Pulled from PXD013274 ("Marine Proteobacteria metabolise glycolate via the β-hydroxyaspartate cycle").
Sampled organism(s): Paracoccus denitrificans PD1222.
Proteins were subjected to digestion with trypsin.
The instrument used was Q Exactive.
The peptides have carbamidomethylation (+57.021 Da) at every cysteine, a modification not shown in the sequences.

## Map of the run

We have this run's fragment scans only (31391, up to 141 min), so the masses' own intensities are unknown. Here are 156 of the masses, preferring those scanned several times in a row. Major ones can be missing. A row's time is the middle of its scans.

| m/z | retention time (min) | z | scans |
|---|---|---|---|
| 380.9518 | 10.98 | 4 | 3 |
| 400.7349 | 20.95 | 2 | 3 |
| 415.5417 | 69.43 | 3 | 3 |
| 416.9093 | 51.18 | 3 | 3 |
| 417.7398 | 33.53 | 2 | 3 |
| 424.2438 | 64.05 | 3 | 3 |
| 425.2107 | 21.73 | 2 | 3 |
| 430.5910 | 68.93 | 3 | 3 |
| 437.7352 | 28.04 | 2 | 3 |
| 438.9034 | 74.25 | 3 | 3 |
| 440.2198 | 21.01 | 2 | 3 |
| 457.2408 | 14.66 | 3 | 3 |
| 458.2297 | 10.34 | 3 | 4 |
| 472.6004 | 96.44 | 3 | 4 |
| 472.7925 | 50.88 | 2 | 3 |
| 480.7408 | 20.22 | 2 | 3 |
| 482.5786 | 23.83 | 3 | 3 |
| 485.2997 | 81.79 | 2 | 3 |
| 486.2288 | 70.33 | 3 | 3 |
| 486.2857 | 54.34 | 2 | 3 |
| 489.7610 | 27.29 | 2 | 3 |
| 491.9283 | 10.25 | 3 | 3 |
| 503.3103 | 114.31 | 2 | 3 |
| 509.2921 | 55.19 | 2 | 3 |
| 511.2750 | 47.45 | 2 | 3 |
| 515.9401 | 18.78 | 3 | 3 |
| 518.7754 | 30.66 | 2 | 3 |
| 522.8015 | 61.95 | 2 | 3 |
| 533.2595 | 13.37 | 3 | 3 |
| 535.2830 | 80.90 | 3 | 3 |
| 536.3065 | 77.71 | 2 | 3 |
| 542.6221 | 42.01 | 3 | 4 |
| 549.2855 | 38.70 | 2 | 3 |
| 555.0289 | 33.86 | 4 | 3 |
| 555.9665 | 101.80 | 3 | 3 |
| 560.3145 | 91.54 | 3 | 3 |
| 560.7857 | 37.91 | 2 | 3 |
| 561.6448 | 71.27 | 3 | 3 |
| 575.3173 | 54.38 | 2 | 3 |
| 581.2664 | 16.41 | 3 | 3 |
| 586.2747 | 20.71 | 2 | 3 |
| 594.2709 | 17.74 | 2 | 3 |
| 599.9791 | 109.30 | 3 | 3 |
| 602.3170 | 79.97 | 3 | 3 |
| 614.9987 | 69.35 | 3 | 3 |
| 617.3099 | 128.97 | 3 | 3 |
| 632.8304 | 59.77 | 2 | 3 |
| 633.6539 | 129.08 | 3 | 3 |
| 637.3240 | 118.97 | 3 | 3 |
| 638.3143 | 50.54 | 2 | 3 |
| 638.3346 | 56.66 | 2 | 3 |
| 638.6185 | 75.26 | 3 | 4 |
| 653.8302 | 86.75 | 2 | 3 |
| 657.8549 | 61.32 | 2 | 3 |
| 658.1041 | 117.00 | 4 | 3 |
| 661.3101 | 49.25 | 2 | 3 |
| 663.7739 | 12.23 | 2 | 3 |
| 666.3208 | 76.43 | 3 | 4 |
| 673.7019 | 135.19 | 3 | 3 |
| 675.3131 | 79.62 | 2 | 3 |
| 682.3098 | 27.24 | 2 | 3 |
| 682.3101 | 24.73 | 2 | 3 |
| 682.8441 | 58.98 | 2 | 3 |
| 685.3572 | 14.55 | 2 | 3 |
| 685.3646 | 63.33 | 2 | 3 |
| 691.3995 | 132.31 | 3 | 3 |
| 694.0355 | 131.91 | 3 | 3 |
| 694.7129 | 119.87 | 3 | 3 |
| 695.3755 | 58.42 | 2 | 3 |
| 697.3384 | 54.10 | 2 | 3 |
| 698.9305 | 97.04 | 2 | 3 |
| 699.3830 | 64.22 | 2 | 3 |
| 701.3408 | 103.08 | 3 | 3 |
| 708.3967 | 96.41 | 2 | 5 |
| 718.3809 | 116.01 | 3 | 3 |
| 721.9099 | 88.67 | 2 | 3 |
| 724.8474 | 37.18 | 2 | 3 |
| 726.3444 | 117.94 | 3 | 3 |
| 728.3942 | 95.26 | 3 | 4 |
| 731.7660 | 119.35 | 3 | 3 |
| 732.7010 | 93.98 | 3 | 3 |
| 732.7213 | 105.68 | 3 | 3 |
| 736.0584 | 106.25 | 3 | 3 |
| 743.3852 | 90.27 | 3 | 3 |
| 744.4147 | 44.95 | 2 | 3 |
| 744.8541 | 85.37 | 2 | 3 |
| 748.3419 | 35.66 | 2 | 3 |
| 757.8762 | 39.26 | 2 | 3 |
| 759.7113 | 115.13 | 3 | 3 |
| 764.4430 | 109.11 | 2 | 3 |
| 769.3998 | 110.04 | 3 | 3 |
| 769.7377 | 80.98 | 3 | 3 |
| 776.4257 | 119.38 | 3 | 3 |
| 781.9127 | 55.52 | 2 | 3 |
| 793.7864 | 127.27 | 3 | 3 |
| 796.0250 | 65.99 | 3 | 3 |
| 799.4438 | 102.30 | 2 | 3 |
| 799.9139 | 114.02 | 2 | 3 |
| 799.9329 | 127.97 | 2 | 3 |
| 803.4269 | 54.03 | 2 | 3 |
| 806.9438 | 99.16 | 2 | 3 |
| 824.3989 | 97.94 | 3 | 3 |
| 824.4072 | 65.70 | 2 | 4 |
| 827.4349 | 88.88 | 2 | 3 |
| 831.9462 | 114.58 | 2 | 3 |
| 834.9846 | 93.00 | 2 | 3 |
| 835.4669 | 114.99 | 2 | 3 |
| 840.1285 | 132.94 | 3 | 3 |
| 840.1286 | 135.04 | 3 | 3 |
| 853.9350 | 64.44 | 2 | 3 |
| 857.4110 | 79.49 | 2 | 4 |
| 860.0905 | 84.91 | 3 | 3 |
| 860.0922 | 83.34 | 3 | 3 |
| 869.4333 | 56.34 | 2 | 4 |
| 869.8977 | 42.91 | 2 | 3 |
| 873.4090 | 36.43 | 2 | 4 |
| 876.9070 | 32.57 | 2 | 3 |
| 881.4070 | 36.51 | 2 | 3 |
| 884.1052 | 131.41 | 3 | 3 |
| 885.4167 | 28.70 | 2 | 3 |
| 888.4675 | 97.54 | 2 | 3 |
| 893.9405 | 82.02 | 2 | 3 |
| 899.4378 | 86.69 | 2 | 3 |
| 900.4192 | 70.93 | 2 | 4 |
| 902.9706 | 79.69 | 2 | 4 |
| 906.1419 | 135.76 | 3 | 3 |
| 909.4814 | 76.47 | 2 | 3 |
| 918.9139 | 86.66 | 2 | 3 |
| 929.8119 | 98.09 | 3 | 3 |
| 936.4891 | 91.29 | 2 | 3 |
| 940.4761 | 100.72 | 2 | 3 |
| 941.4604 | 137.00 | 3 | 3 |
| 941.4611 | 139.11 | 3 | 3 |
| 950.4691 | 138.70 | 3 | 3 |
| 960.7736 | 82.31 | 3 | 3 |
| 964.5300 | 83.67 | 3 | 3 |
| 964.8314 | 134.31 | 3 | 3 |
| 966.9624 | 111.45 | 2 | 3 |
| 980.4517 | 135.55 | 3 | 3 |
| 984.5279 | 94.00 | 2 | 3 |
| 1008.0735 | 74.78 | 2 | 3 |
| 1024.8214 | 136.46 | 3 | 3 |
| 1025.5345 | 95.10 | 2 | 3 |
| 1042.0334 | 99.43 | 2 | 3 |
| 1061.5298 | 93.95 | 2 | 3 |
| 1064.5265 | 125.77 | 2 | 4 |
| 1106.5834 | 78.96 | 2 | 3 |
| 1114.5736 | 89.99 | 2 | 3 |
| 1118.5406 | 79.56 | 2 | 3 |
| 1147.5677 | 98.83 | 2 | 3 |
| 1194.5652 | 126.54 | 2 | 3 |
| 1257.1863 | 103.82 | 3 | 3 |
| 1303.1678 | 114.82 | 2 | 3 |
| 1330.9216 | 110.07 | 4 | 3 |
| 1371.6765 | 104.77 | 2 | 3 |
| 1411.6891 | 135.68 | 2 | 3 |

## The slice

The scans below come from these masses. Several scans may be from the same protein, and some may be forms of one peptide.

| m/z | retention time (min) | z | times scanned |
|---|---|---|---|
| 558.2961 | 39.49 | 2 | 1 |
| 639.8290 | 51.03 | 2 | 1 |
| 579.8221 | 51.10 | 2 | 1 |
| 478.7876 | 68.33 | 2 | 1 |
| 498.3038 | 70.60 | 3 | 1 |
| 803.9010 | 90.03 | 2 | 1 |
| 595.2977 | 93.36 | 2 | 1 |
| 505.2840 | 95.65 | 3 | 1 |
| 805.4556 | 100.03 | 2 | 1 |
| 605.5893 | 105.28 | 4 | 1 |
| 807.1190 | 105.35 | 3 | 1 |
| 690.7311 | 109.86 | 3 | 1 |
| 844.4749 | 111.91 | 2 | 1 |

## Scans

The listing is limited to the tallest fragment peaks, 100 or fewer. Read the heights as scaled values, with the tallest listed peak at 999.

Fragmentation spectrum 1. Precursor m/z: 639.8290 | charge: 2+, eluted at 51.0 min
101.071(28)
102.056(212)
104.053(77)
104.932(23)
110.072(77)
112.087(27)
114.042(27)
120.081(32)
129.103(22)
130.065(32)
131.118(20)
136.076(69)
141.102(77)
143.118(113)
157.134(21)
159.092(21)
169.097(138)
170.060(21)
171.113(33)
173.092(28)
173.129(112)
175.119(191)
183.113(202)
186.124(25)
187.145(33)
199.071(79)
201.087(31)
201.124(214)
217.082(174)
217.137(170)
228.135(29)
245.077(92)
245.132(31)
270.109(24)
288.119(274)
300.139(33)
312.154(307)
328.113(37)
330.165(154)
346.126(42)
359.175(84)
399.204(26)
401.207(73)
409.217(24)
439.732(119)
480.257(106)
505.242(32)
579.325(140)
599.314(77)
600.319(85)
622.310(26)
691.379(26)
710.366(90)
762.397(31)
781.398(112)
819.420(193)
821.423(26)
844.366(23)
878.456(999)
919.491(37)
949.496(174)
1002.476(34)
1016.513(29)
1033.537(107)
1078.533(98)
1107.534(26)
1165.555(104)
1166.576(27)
Assignments: 175.119 y1 +R, 409.217 y3 +AY, 480.257 y4 +A, 579.325 y5 +V, 710.366 y6 +M, 781.398 y7 +A, 878.456 y8 +P, 439.732 y8(2+), 949.496 y9 +A, 1078.533 y10 +E, 1165.555 y11 +S, 201.124 b2 +IS, 330.165 b3 +E, 401.207 b4 +A, 183.113 b2-18, 312.154 b3-18, 173.129 a2, 141.102 internal AP-28, 143.118 internal VA-28, 169.097 internal AP, 171.113 internal VA, 173.092 internal EA-28, 199.071 internal SE-18, 201.087 internal EA, 217.082 internal SE, 270.109 internal SEA-18, 288.119 internal SEA, 300.139 internal PAM, 399.204 internal PAMV, 102.056 immonium E, 104.053 immonium M, 112.087 immonium R-17, 136.076 immonium Y
Top candidate: ISEAPAMVAAYR
Conf.: near certain
Close rivals: n/a

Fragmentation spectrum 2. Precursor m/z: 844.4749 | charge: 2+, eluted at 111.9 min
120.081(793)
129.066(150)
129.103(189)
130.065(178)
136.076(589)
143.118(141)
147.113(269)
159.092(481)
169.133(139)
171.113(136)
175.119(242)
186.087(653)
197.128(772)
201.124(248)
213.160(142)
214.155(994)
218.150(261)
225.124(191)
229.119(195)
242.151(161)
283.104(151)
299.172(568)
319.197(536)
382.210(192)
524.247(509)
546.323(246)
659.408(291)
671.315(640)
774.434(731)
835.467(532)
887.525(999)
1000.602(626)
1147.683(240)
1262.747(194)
Assignments: 147.113 y1 +K, 218.150 y2 +A, 319.197 y3 +T, 546.323 y5 +NL, 659.408 y6 +L, 774.434 y7 +D, 887.525 y8 +L, 1000.602 y9 +L, 1147.683 y10 +F, 242.151 b2 +QL, 299.172 b3 +G, 129.103 y1-18, 201.124 y2-17, 225.124 b2-17, 524.247 b5-17, 671.315 b6-17, 214.155 a2, 835.467 prec-18(2+), 143.118 internal LG-28, 171.113 internal LG, 186.087 internal GQ, 229.119 internal LD, 120.081 immonium F
Top candidate: QLGQNFLLDLNLTAK
Conf.: near certain
Close rivals: n/a

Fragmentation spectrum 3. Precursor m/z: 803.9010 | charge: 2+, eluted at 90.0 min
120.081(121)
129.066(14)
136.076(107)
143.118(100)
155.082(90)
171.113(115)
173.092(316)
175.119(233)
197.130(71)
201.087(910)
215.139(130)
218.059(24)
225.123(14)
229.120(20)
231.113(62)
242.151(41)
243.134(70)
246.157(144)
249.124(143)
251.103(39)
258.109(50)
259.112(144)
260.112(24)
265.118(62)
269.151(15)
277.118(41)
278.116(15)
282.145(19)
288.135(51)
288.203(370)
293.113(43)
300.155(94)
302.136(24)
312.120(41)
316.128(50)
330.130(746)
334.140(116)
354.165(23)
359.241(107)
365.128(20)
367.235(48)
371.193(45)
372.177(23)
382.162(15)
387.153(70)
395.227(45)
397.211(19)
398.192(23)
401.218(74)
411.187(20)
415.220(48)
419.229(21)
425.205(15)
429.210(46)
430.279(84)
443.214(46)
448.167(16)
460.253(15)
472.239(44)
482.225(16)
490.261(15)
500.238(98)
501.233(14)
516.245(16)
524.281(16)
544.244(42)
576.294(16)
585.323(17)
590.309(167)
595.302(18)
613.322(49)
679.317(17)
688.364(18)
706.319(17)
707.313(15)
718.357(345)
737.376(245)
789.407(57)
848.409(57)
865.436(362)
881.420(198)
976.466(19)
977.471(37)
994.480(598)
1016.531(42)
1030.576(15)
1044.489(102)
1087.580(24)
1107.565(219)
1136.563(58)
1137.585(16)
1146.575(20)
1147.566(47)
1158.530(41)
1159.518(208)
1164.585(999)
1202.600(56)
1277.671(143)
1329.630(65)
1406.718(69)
Assignments: 175.119 y1 +R, 246.157 y2 +A, 359.241 y3 +L, 430.279 y4 +A, 590.309 y5 +C, 737.376 y6 +F, 865.436 y7 +Q, 994.480 y8 +E, 1107.565 y9 +L, 1164.585 y10 +G, 1277.671 y11 +I, 1406.718 y12 +E, 201.087 b2 +AE, 330.130 b3 +E, 443.214 b4 +I, 500.238 b5 +G, 613.322 b6 +L, 848.409 y7-17, 976.466 y8-18, 1146.575 y10-18, 1147.566 y10-17, 312.120 b3-18, 425.205 b4-18, 482.225 b5-18, 1159.518 b10-18, 173.092 a2, 302.136 a3, 415.220 a4, 472.239 a5, 585.323 a6, 143.118 internal IG-28, 171.113 internal IG, 215.139 internal EI-28, 225.123 internal EI-18, 243.134 internal EI, 258.109 internal EQ, 282.145 internal EIG-18, 300.155 internal EIG, 354.165 internal EEI-18, 371.193 internal LEQ, 372.177 internal EEI, 120.081 immonium F
Top candidate: AEEIGLEQFCALAR
Conf.: near certain
Close rivals: n/a
Another precursor seems to contribute: EFGLNYYPMSDIR (2+), giving 277.118 b2, 288.203 y2, 334.140 b3, 490.261 y4, 718.357 y6, 881.420 y7, 1044.489 y8, 1158.530 y9

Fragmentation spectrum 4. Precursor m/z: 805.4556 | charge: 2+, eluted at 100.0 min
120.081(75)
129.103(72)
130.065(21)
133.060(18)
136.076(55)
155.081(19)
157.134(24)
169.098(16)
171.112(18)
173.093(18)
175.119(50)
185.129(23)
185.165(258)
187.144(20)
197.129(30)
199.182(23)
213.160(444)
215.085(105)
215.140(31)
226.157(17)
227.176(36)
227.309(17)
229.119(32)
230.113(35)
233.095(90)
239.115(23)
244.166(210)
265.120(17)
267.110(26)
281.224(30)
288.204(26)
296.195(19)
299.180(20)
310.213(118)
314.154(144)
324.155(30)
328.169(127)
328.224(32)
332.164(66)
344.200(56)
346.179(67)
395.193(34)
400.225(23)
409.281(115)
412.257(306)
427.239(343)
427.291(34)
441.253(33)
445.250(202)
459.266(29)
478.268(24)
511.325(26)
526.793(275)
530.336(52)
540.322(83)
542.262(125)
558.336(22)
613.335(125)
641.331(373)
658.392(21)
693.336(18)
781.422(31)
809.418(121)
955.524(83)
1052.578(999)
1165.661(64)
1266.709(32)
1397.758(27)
Assignments: 244.166 y2 +PK, 412.257 y4 +PA, 511.325 y5 +V, 658.392 y6 +F, 955.524 y9 +PEA, 478.268 y9(2+), 1052.578 y10 +P, 526.793 y10(2+), 1165.661 y11 +L, 1266.709 y12 +T, 1397.758 y13 +M, 213.160 b2 +IV, 344.200 b3 +M, 445.250 b4 +T, 558.336 b5 +L, 129.103 y1-18, 226.157 y2-18, 427.239 b4-18, 540.322 b5-18, 185.165 a2, 530.336 a5, 169.098 internal PA, 187.144 internal TL-28, 197.129 internal VP, 215.085 internal MT-18, 215.140 internal TL, 233.095 internal MT, 314.154 internal VMT-18, 324.155 internal PPE, 328.169 internal MTL-18, 332.164 internal VMT, 346.179 internal MTL, 395.193 internal PPEA, 542.262 internal PPEAF, 641.331 internal PPEAFV, 120.081 immonium F
Top candidate: IVMTLPPEAFVPAPK
Conf.: near certain
Close rivals: n/a

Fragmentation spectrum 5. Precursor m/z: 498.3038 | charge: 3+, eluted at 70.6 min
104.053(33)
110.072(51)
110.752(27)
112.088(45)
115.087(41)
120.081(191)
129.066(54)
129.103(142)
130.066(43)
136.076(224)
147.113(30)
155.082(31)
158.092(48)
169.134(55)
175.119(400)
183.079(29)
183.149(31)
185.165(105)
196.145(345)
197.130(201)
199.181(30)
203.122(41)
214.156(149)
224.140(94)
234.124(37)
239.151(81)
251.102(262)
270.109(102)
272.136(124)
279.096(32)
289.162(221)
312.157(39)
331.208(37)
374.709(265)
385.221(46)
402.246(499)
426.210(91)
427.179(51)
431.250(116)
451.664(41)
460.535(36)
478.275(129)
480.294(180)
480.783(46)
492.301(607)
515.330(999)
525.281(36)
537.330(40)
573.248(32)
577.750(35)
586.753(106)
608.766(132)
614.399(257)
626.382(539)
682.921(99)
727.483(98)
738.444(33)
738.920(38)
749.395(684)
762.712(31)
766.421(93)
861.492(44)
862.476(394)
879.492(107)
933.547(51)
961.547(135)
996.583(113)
Assignments: 175.119 y1 +R, 289.162 y2 +N, 402.246 y3 +L, 515.330 y4 +L, 614.399 y5 +V, 727.483 y6 +L, 996.583 y9 +PGD, 626.382 y11(2+) +VR, 682.921 y12(2+) +I, 766.421 b7, 158.092 y1-17, 272.136 y2-17, 385.221 y3-17, 224.140 b2-18, 480.294 b4-17, 749.395 b7-17, 374.709 b7-18(2+), 861.492 b8-18, 862.476 b8-17, 431.250 b8-18(2+), 961.547 b9-17, 480.783 b9-18(2+), 537.330 b10-18(2+), 214.156 a2, 492.301 prec-18(3+), 155.082 internal PG, 270.109 internal PGD, 426.210 internal RPGD, 112.088 immonium R-17
Top candidate: QIVRPGDLVLLNR
Conf.: near certain
Close rivals: n/a

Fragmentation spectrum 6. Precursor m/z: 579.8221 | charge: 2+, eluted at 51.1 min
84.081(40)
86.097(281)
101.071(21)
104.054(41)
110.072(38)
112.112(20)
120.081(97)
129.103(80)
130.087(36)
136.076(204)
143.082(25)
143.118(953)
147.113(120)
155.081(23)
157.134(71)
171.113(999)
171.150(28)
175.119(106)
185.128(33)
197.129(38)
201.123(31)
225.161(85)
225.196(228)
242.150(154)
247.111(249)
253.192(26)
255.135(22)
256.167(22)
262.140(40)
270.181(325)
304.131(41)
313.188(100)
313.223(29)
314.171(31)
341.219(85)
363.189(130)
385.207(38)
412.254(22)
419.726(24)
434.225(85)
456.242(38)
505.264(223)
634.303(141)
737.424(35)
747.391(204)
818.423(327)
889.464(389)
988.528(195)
Assignments: 147.113 y1 +K, 262.140 y2 +D, 363.189 y3 +T, 434.225 y4 +A, 505.264 y5 +A, 634.303 y6 +E, 747.391 y7 +L, 818.423 y8 +A, 889.464 y9 +A, 988.528 y10 +V, 171.113 b2 +AV, 270.181 b3 +V, 341.219 b4 +A, 412.254 b5 +A, 129.103 y1-18, 130.087 y1-17, 143.118 a2, 313.223 a4, 143.082 internal AA, 157.134 internal AL-28, 185.128 internal AL, 242.150 internal VAA, 256.167 internal AAL, 314.171 internal ALE, 385.207 internal AALE, 84.081 immonium K-17, 86.097 immonium L/I
Top candidate: AVVAALEAATDK
Conf.: near certain
Close rivals: n/a

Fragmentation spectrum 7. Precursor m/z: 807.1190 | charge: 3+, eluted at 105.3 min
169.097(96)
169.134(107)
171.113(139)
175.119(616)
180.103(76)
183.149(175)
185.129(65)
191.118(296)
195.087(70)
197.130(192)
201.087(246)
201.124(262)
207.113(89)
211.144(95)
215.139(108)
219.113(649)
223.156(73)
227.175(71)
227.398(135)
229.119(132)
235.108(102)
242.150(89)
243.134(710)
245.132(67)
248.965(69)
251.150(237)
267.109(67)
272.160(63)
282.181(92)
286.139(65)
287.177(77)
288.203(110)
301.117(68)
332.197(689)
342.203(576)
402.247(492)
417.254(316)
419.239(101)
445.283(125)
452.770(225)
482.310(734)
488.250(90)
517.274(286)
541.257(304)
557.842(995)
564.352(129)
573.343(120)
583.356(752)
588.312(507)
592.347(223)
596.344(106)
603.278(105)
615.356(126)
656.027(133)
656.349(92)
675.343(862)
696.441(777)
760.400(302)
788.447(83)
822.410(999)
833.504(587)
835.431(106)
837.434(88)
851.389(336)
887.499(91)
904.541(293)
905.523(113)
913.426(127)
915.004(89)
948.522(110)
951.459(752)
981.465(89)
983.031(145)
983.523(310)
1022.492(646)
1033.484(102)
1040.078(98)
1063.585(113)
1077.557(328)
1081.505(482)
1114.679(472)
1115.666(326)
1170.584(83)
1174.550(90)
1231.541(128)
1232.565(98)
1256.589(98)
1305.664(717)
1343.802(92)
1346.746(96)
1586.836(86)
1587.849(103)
Assignments: 175.119 y1 +R, 288.203 y2 +I, 482.310 y4 +PP, 583.356 y5 +T, 696.441 y6 +L, 833.504 y7 +H, 417.254 y7(2+), 904.541 y8 +A, 452.770 y8(2+), 1114.679 y10 +PL, 557.842 y10(2+), 615.356 y11(2+) +D, 983.031 y18(2+), 243.134 b2 +LE, 342.203 b3 +V, 592.347 b5 +IH, 835.431 b8 +GDA, 948.522 b9 +L, 1077.557 b10 +E, 1305.664 b12 +ID, 1586.836 b15 +PLA, 215.139 a2, 564.352 a5, 282.181 internal PLA, 419.239 internal PLAH, 1587.849 b15 isotope
Top candidate: LEVIHGDALEIDPLAHLTPPIR
Conf.: near certain
Close rivals: n/a
Another precursor seems to contribute: AFLLQGGDCAESFAEFSADNIR (3+), giving 219.113 b2, 332.197 b3, 402.247 y3, 445.283 b4, 517.274 y4, 573.343 b5, 588.312 y5, 675.343 y6, 822.410 y7, 951.459 y8, 1022.492 y9, 1033.484 b10, 1256.589 y11

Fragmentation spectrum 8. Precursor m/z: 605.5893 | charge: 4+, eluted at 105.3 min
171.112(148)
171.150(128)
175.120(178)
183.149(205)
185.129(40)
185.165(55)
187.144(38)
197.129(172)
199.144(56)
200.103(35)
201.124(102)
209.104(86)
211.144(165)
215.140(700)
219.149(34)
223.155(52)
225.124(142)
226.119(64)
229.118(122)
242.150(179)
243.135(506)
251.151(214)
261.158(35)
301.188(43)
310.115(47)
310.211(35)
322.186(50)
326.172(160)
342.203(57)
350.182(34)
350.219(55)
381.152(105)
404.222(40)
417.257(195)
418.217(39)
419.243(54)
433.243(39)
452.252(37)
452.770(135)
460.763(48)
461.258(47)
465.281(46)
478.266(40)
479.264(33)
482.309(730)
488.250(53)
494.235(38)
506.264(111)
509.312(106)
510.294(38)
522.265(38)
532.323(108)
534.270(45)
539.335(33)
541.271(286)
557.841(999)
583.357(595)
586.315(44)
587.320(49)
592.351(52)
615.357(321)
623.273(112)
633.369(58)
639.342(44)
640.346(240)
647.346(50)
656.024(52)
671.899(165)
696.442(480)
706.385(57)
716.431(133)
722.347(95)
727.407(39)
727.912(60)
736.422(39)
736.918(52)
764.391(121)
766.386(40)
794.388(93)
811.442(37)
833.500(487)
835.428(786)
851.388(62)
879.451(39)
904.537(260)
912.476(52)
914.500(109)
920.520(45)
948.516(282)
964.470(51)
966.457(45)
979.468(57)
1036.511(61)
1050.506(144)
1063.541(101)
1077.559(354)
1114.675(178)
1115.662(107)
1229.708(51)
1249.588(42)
Same neutral mass as scan 7, in a different charge state and at about the same time. Shared peaks include scan 7's y6, y7, y7(2+), y8, y8(2+), y10, y10(2+) and y11(2+).
Assignments: 175.120 y1 +R, 482.309 y4 +PPI, 583.357 y5 +T, 696.442 y6 +L, 833.500 y7 +H, 417.257 y7(2+), 904.537 y8 +A, 452.770 y8(2+), 509.312 y9(2+) +L, 1114.675 y10 +P, 557.841 y10(2+), 1229.708 y11 +D, 615.357 y11(2+), 671.899 y12(2+) +I, 736.422 y13(2+) +E, 914.500 y17(2+), 243.135 b2 +LE, 342.203 b3 +V, 592.351 b5 +IH, 764.391 b7 +GD, 835.428 b8 +A, 418.217 b8(2+), 948.516 b9 +L, 1077.559 b10 +E, 465.281 y4-17, 727.407 y13-18(2+), 727.912 y13-17(2+), 225.124 b2-18, 215.140 a2, 920.520 a9, 183.149 internal PL-28, 185.129 internal AL, 201.124 internal EV-28, 209.104 internal AH, 211.144 internal PL, 223.155 internal IH-28, 229.118 internal EV, 251.151 internal IH, 310.115 internal HGD, 322.186 internal LAH, 326.172 internal IDP, 350.219 internal VIH, 381.152 internal HGDA, 419.243 internal PLAH, 479.264 internal EVIH, 532.323 internal PLAHL, 633.369 internal PLAHLT, 736.918 y13(2+) isotope
Top candidate: LEVIHGDALEIDPLAHLTPPIR
Conf.: near certain
Close rivals: n/a

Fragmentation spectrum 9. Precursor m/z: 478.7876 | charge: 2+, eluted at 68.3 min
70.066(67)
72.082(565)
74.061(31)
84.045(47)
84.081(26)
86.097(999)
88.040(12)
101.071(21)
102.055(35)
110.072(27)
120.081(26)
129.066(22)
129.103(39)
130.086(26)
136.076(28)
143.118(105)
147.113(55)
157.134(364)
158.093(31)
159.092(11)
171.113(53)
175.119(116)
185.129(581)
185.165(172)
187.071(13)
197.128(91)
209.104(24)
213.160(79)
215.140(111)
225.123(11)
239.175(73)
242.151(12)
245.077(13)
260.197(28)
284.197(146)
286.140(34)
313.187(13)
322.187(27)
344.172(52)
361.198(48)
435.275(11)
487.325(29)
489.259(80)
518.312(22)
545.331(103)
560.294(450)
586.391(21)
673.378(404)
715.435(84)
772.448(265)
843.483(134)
Assignments: 175.119 y1 +R, 361.198 y2 +W, 489.259 y3 +Q, 560.294 y4 +A, 673.378 y5 +L, 772.448 y6 +V, 843.483 y7 +A, 185.129 b2 +LA, 284.197 b3 +V, 158.093 y1-17, 344.172 y2-17, 157.134 a2, 143.118 internal AV-28, 171.113 internal AV, 185.165 internal VL-28, 213.160 internal VL, 313.187 internal LAQ, 72.082 immonium V, 84.045 immonium Q-17, 86.097 immonium L/I, 101.071 immonium Q, 159.092 immonium W
Top candidate: LAVLAQWR
Conf.: near certain
Close rivals: n/a
Another precursor seems to contribute: HALITADEVVAAVK (3+), giving 147.113 y1, 209.104 b2, 322.187 b3, 435.275 b4, 487.325 y5, 586.391 y6, 715.435 y7

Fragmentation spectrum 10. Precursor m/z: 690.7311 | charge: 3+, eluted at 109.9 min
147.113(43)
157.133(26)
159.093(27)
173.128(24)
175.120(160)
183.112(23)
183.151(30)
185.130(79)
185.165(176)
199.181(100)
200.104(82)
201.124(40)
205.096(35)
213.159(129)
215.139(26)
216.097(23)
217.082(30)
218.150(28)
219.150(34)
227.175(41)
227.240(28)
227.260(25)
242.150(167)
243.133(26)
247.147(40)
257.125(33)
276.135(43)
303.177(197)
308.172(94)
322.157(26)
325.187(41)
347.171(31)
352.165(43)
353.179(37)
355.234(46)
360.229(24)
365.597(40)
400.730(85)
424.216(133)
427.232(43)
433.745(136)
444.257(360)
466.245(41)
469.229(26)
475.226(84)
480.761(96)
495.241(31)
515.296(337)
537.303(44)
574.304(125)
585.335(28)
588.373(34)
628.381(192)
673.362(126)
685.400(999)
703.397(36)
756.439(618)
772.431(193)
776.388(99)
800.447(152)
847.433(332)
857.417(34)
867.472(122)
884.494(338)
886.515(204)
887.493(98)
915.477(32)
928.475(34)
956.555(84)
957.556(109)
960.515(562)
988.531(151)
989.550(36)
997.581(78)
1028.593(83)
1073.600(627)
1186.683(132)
Assignments: 175.120 y1 +R, 444.257 y4 +PTA, 515.296 y5 +A, 628.381 y6 +I, 685.400 y7 +G, 756.439 y8 +A, 884.494 y9 +Q, 997.581 y10 +I, 308.172 b3 +GLH, 776.388 b7, 847.433 b8 +A, 424.216 b8(2+), 960.515 b9 +L, 480.761 b9(2+), 1073.600 b10 +L, 537.303 b10(2+), 1186.683 b11 +I, 427.232 y4-17, 867.472 y9-17, 433.745 y9-18(2+), 157.133 internal AL-28, 185.130 internal AL, 199.181 internal LL-28, 200.104 internal QA, 215.139 internal EI-28, 227.175 internal LL, 242.150 internal IQ, 243.133 internal EI, 257.125 internal QAG, 355.234 internal LIQ, 469.229 internal PEIE
Top candidate: GLHPEIEALLIQAGIAPTAR
Conf.: near certain
Close rivals: n/a
Another precursor seems to contribute: FGFAALVVVGDQR (2+), giving 205.096 b2, 303.177 y2, 352.165 b3, 475.226 y4, 673.362 y6, 772.431 y7, 956.555 y9

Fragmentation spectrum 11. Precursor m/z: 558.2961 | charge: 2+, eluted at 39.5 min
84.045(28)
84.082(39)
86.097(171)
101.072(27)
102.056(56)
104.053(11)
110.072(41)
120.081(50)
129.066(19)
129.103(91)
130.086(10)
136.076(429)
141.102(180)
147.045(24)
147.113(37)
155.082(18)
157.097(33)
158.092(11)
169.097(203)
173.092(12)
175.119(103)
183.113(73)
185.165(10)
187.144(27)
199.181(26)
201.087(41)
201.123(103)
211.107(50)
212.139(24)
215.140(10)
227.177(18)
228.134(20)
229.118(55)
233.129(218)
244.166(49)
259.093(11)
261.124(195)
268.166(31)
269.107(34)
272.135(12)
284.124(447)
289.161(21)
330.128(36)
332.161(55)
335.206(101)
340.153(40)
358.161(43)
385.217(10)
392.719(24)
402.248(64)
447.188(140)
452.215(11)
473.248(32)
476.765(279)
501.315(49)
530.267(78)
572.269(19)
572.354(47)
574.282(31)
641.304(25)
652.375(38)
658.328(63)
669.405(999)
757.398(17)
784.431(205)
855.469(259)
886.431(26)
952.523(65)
Assignments: 175.119 y1 +R, 289.161 y2 +N, 402.248 y3 +L, 501.315 y4 +V, 572.354 y5 +A, 669.405 y6 +P, 335.206 y6(2+), 784.431 y7 +D, 392.719 y7(2+), 855.469 y8 +A, 952.523 y9 +P, 476.765 y9(2+), 261.124 b2 +YP, 332.161 b3 +A, 447.188 b4 +D, 158.092 y1-17, 272.135 y2-17, 385.217 y3-17, 652.375 y6-17, 233.129 a2, 141.102 internal PA-28, 169.097 internal PA, 228.134 internal LN, 268.166 internal PAV, 284.124 internal PAD, 452.215 internal PADPA, 86.097 immonium L/I, 136.076 immonium Y
Top candidate: YPADPAVLNR
Conf.: near certain
Close rivals: n/a

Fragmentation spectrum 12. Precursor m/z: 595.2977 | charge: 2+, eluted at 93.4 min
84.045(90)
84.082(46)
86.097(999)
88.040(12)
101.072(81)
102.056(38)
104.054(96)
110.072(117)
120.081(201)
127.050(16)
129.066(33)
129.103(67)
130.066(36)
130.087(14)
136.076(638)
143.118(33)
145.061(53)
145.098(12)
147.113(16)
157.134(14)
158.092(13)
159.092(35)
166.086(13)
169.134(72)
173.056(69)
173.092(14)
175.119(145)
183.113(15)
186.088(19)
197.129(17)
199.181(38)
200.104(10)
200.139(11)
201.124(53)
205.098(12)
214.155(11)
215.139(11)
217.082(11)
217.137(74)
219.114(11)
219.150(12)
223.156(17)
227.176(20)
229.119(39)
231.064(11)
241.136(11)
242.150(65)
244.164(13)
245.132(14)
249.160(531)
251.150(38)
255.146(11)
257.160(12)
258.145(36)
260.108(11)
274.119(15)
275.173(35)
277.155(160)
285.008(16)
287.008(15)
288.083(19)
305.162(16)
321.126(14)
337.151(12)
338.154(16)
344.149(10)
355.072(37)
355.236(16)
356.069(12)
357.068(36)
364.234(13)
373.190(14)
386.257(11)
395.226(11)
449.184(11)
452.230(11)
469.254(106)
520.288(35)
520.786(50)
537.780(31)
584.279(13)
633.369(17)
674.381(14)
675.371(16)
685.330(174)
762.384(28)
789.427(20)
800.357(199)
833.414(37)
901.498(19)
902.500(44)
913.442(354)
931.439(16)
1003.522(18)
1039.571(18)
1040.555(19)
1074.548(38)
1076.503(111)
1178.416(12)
Assignments: 175.119 y1 +R, 469.254 y3 +FF, 584.279 y4 +D, 685.330 y5 +T, 800.357 y6 +D, 913.442 y7 +L, 1076.503 y8 +Y, 277.155 b2 +IY, 158.092 y1-17, 305.162 y2-17, 452.230 y3-17, 249.160 a2, 201.124 internal LD-28, 217.082 internal DT, 229.119 internal LD, 86.097 immonium L/I, 88.040 immonium D, 120.081 immonium F, 136.076 immonium Y
Top candidate: IYLDTDFFR
Conf.: near certain
Close rivals: n/a
Another precursor seems to contribute: IMQLILAGLASEEGGKR (3+), giving 245.132 b2, 373.190 b3, 833.414 y8, 1003.522 y10, 1074.548 y11

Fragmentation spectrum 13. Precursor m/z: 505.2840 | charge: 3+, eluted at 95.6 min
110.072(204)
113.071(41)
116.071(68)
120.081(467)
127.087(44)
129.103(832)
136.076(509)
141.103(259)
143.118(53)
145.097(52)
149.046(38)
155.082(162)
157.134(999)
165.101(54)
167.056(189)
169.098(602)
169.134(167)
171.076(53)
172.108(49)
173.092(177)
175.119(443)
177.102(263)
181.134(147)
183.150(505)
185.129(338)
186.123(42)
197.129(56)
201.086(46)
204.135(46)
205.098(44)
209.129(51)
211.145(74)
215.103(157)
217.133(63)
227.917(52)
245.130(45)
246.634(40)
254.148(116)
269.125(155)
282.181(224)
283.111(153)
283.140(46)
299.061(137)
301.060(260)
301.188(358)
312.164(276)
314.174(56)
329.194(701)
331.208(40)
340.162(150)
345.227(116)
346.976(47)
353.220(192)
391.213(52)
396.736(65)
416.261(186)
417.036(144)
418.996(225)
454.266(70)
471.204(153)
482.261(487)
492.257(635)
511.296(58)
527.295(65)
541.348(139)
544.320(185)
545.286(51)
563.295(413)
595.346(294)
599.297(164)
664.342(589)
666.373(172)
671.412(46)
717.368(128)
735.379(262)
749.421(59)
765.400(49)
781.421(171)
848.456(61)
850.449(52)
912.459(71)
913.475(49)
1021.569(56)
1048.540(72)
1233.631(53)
Assignments: 175.119 y1 +R, 329.194 y3 +PG, 165.101 y3(2+), 492.257 y4 +Y, 246.634 y4(2+), 563.295 y5 +A, 664.342 y6 +T, 735.379 y7 +A, 848.456 y8 +I, 1048.540 y10 +AE, 185.129 b2 +AL, 282.181 b3 +P, 353.220 b4 +A, 312.164 y3-17, 717.368 y7-18, 157.134 a2, 314.174 internal LAE, 482.261 internal PALAE, 595.346 internal PALAEI, 136.076 immonium Y
Top candidate: ALPALAEIATAYPGR
Conf.: near certain
Close rivals: n/a

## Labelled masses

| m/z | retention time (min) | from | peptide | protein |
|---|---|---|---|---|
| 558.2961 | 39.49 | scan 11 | YPADPAVLNR | rsmA |
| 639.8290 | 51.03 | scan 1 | ISEAPAMVAAYR | proC |
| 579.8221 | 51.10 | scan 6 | AVVAALEAATDK | proC |
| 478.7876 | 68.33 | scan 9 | LAVLAQWR | rsmA |
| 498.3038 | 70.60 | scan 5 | QIVRPGDLVLLNR | proC |
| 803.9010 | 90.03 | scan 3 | AEEIGLEQFCALAR | rsmA |
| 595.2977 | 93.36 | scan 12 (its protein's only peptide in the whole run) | IYLDTDFFR | Zinc metallopeptidase putative (A1B8U0) (rests on one peptide) |
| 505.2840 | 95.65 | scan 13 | ALPALAEIATAYPGR | rsmA |
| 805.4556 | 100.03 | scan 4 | IVMTLPPEAFVPAPK | rsmA |
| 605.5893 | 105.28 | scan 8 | LEVIHGDALEIDPLAHLTPPIR | rsmA |
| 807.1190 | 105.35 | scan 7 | LEVIHGDALEIDPLAHLTPPIR | rsmA |
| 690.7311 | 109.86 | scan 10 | GLHPEIEALLIQAGIAPTAR | rsmA |
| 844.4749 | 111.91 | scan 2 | QLGQNFLLDLNLTAK | rsmA |

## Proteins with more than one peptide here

- Scans 1, 5 and 6: 3 peptides of Pyrroline-5-carboxylate reductase (proC, A1B1A3). These scans cover residues 24-36, 210-221 and 242-253 of its 262 residues.
- Scans 2, 3, 4, 7, 8, 9, 10, 11 and 13: 8 peptides of Ribosomal RNA small subunit methyltransferase A (rsmA, A1B0G4). These scans cover residues 24-38, 82-118, 172-179, 184-198, 214-223 and 242-275 of its 282 residues.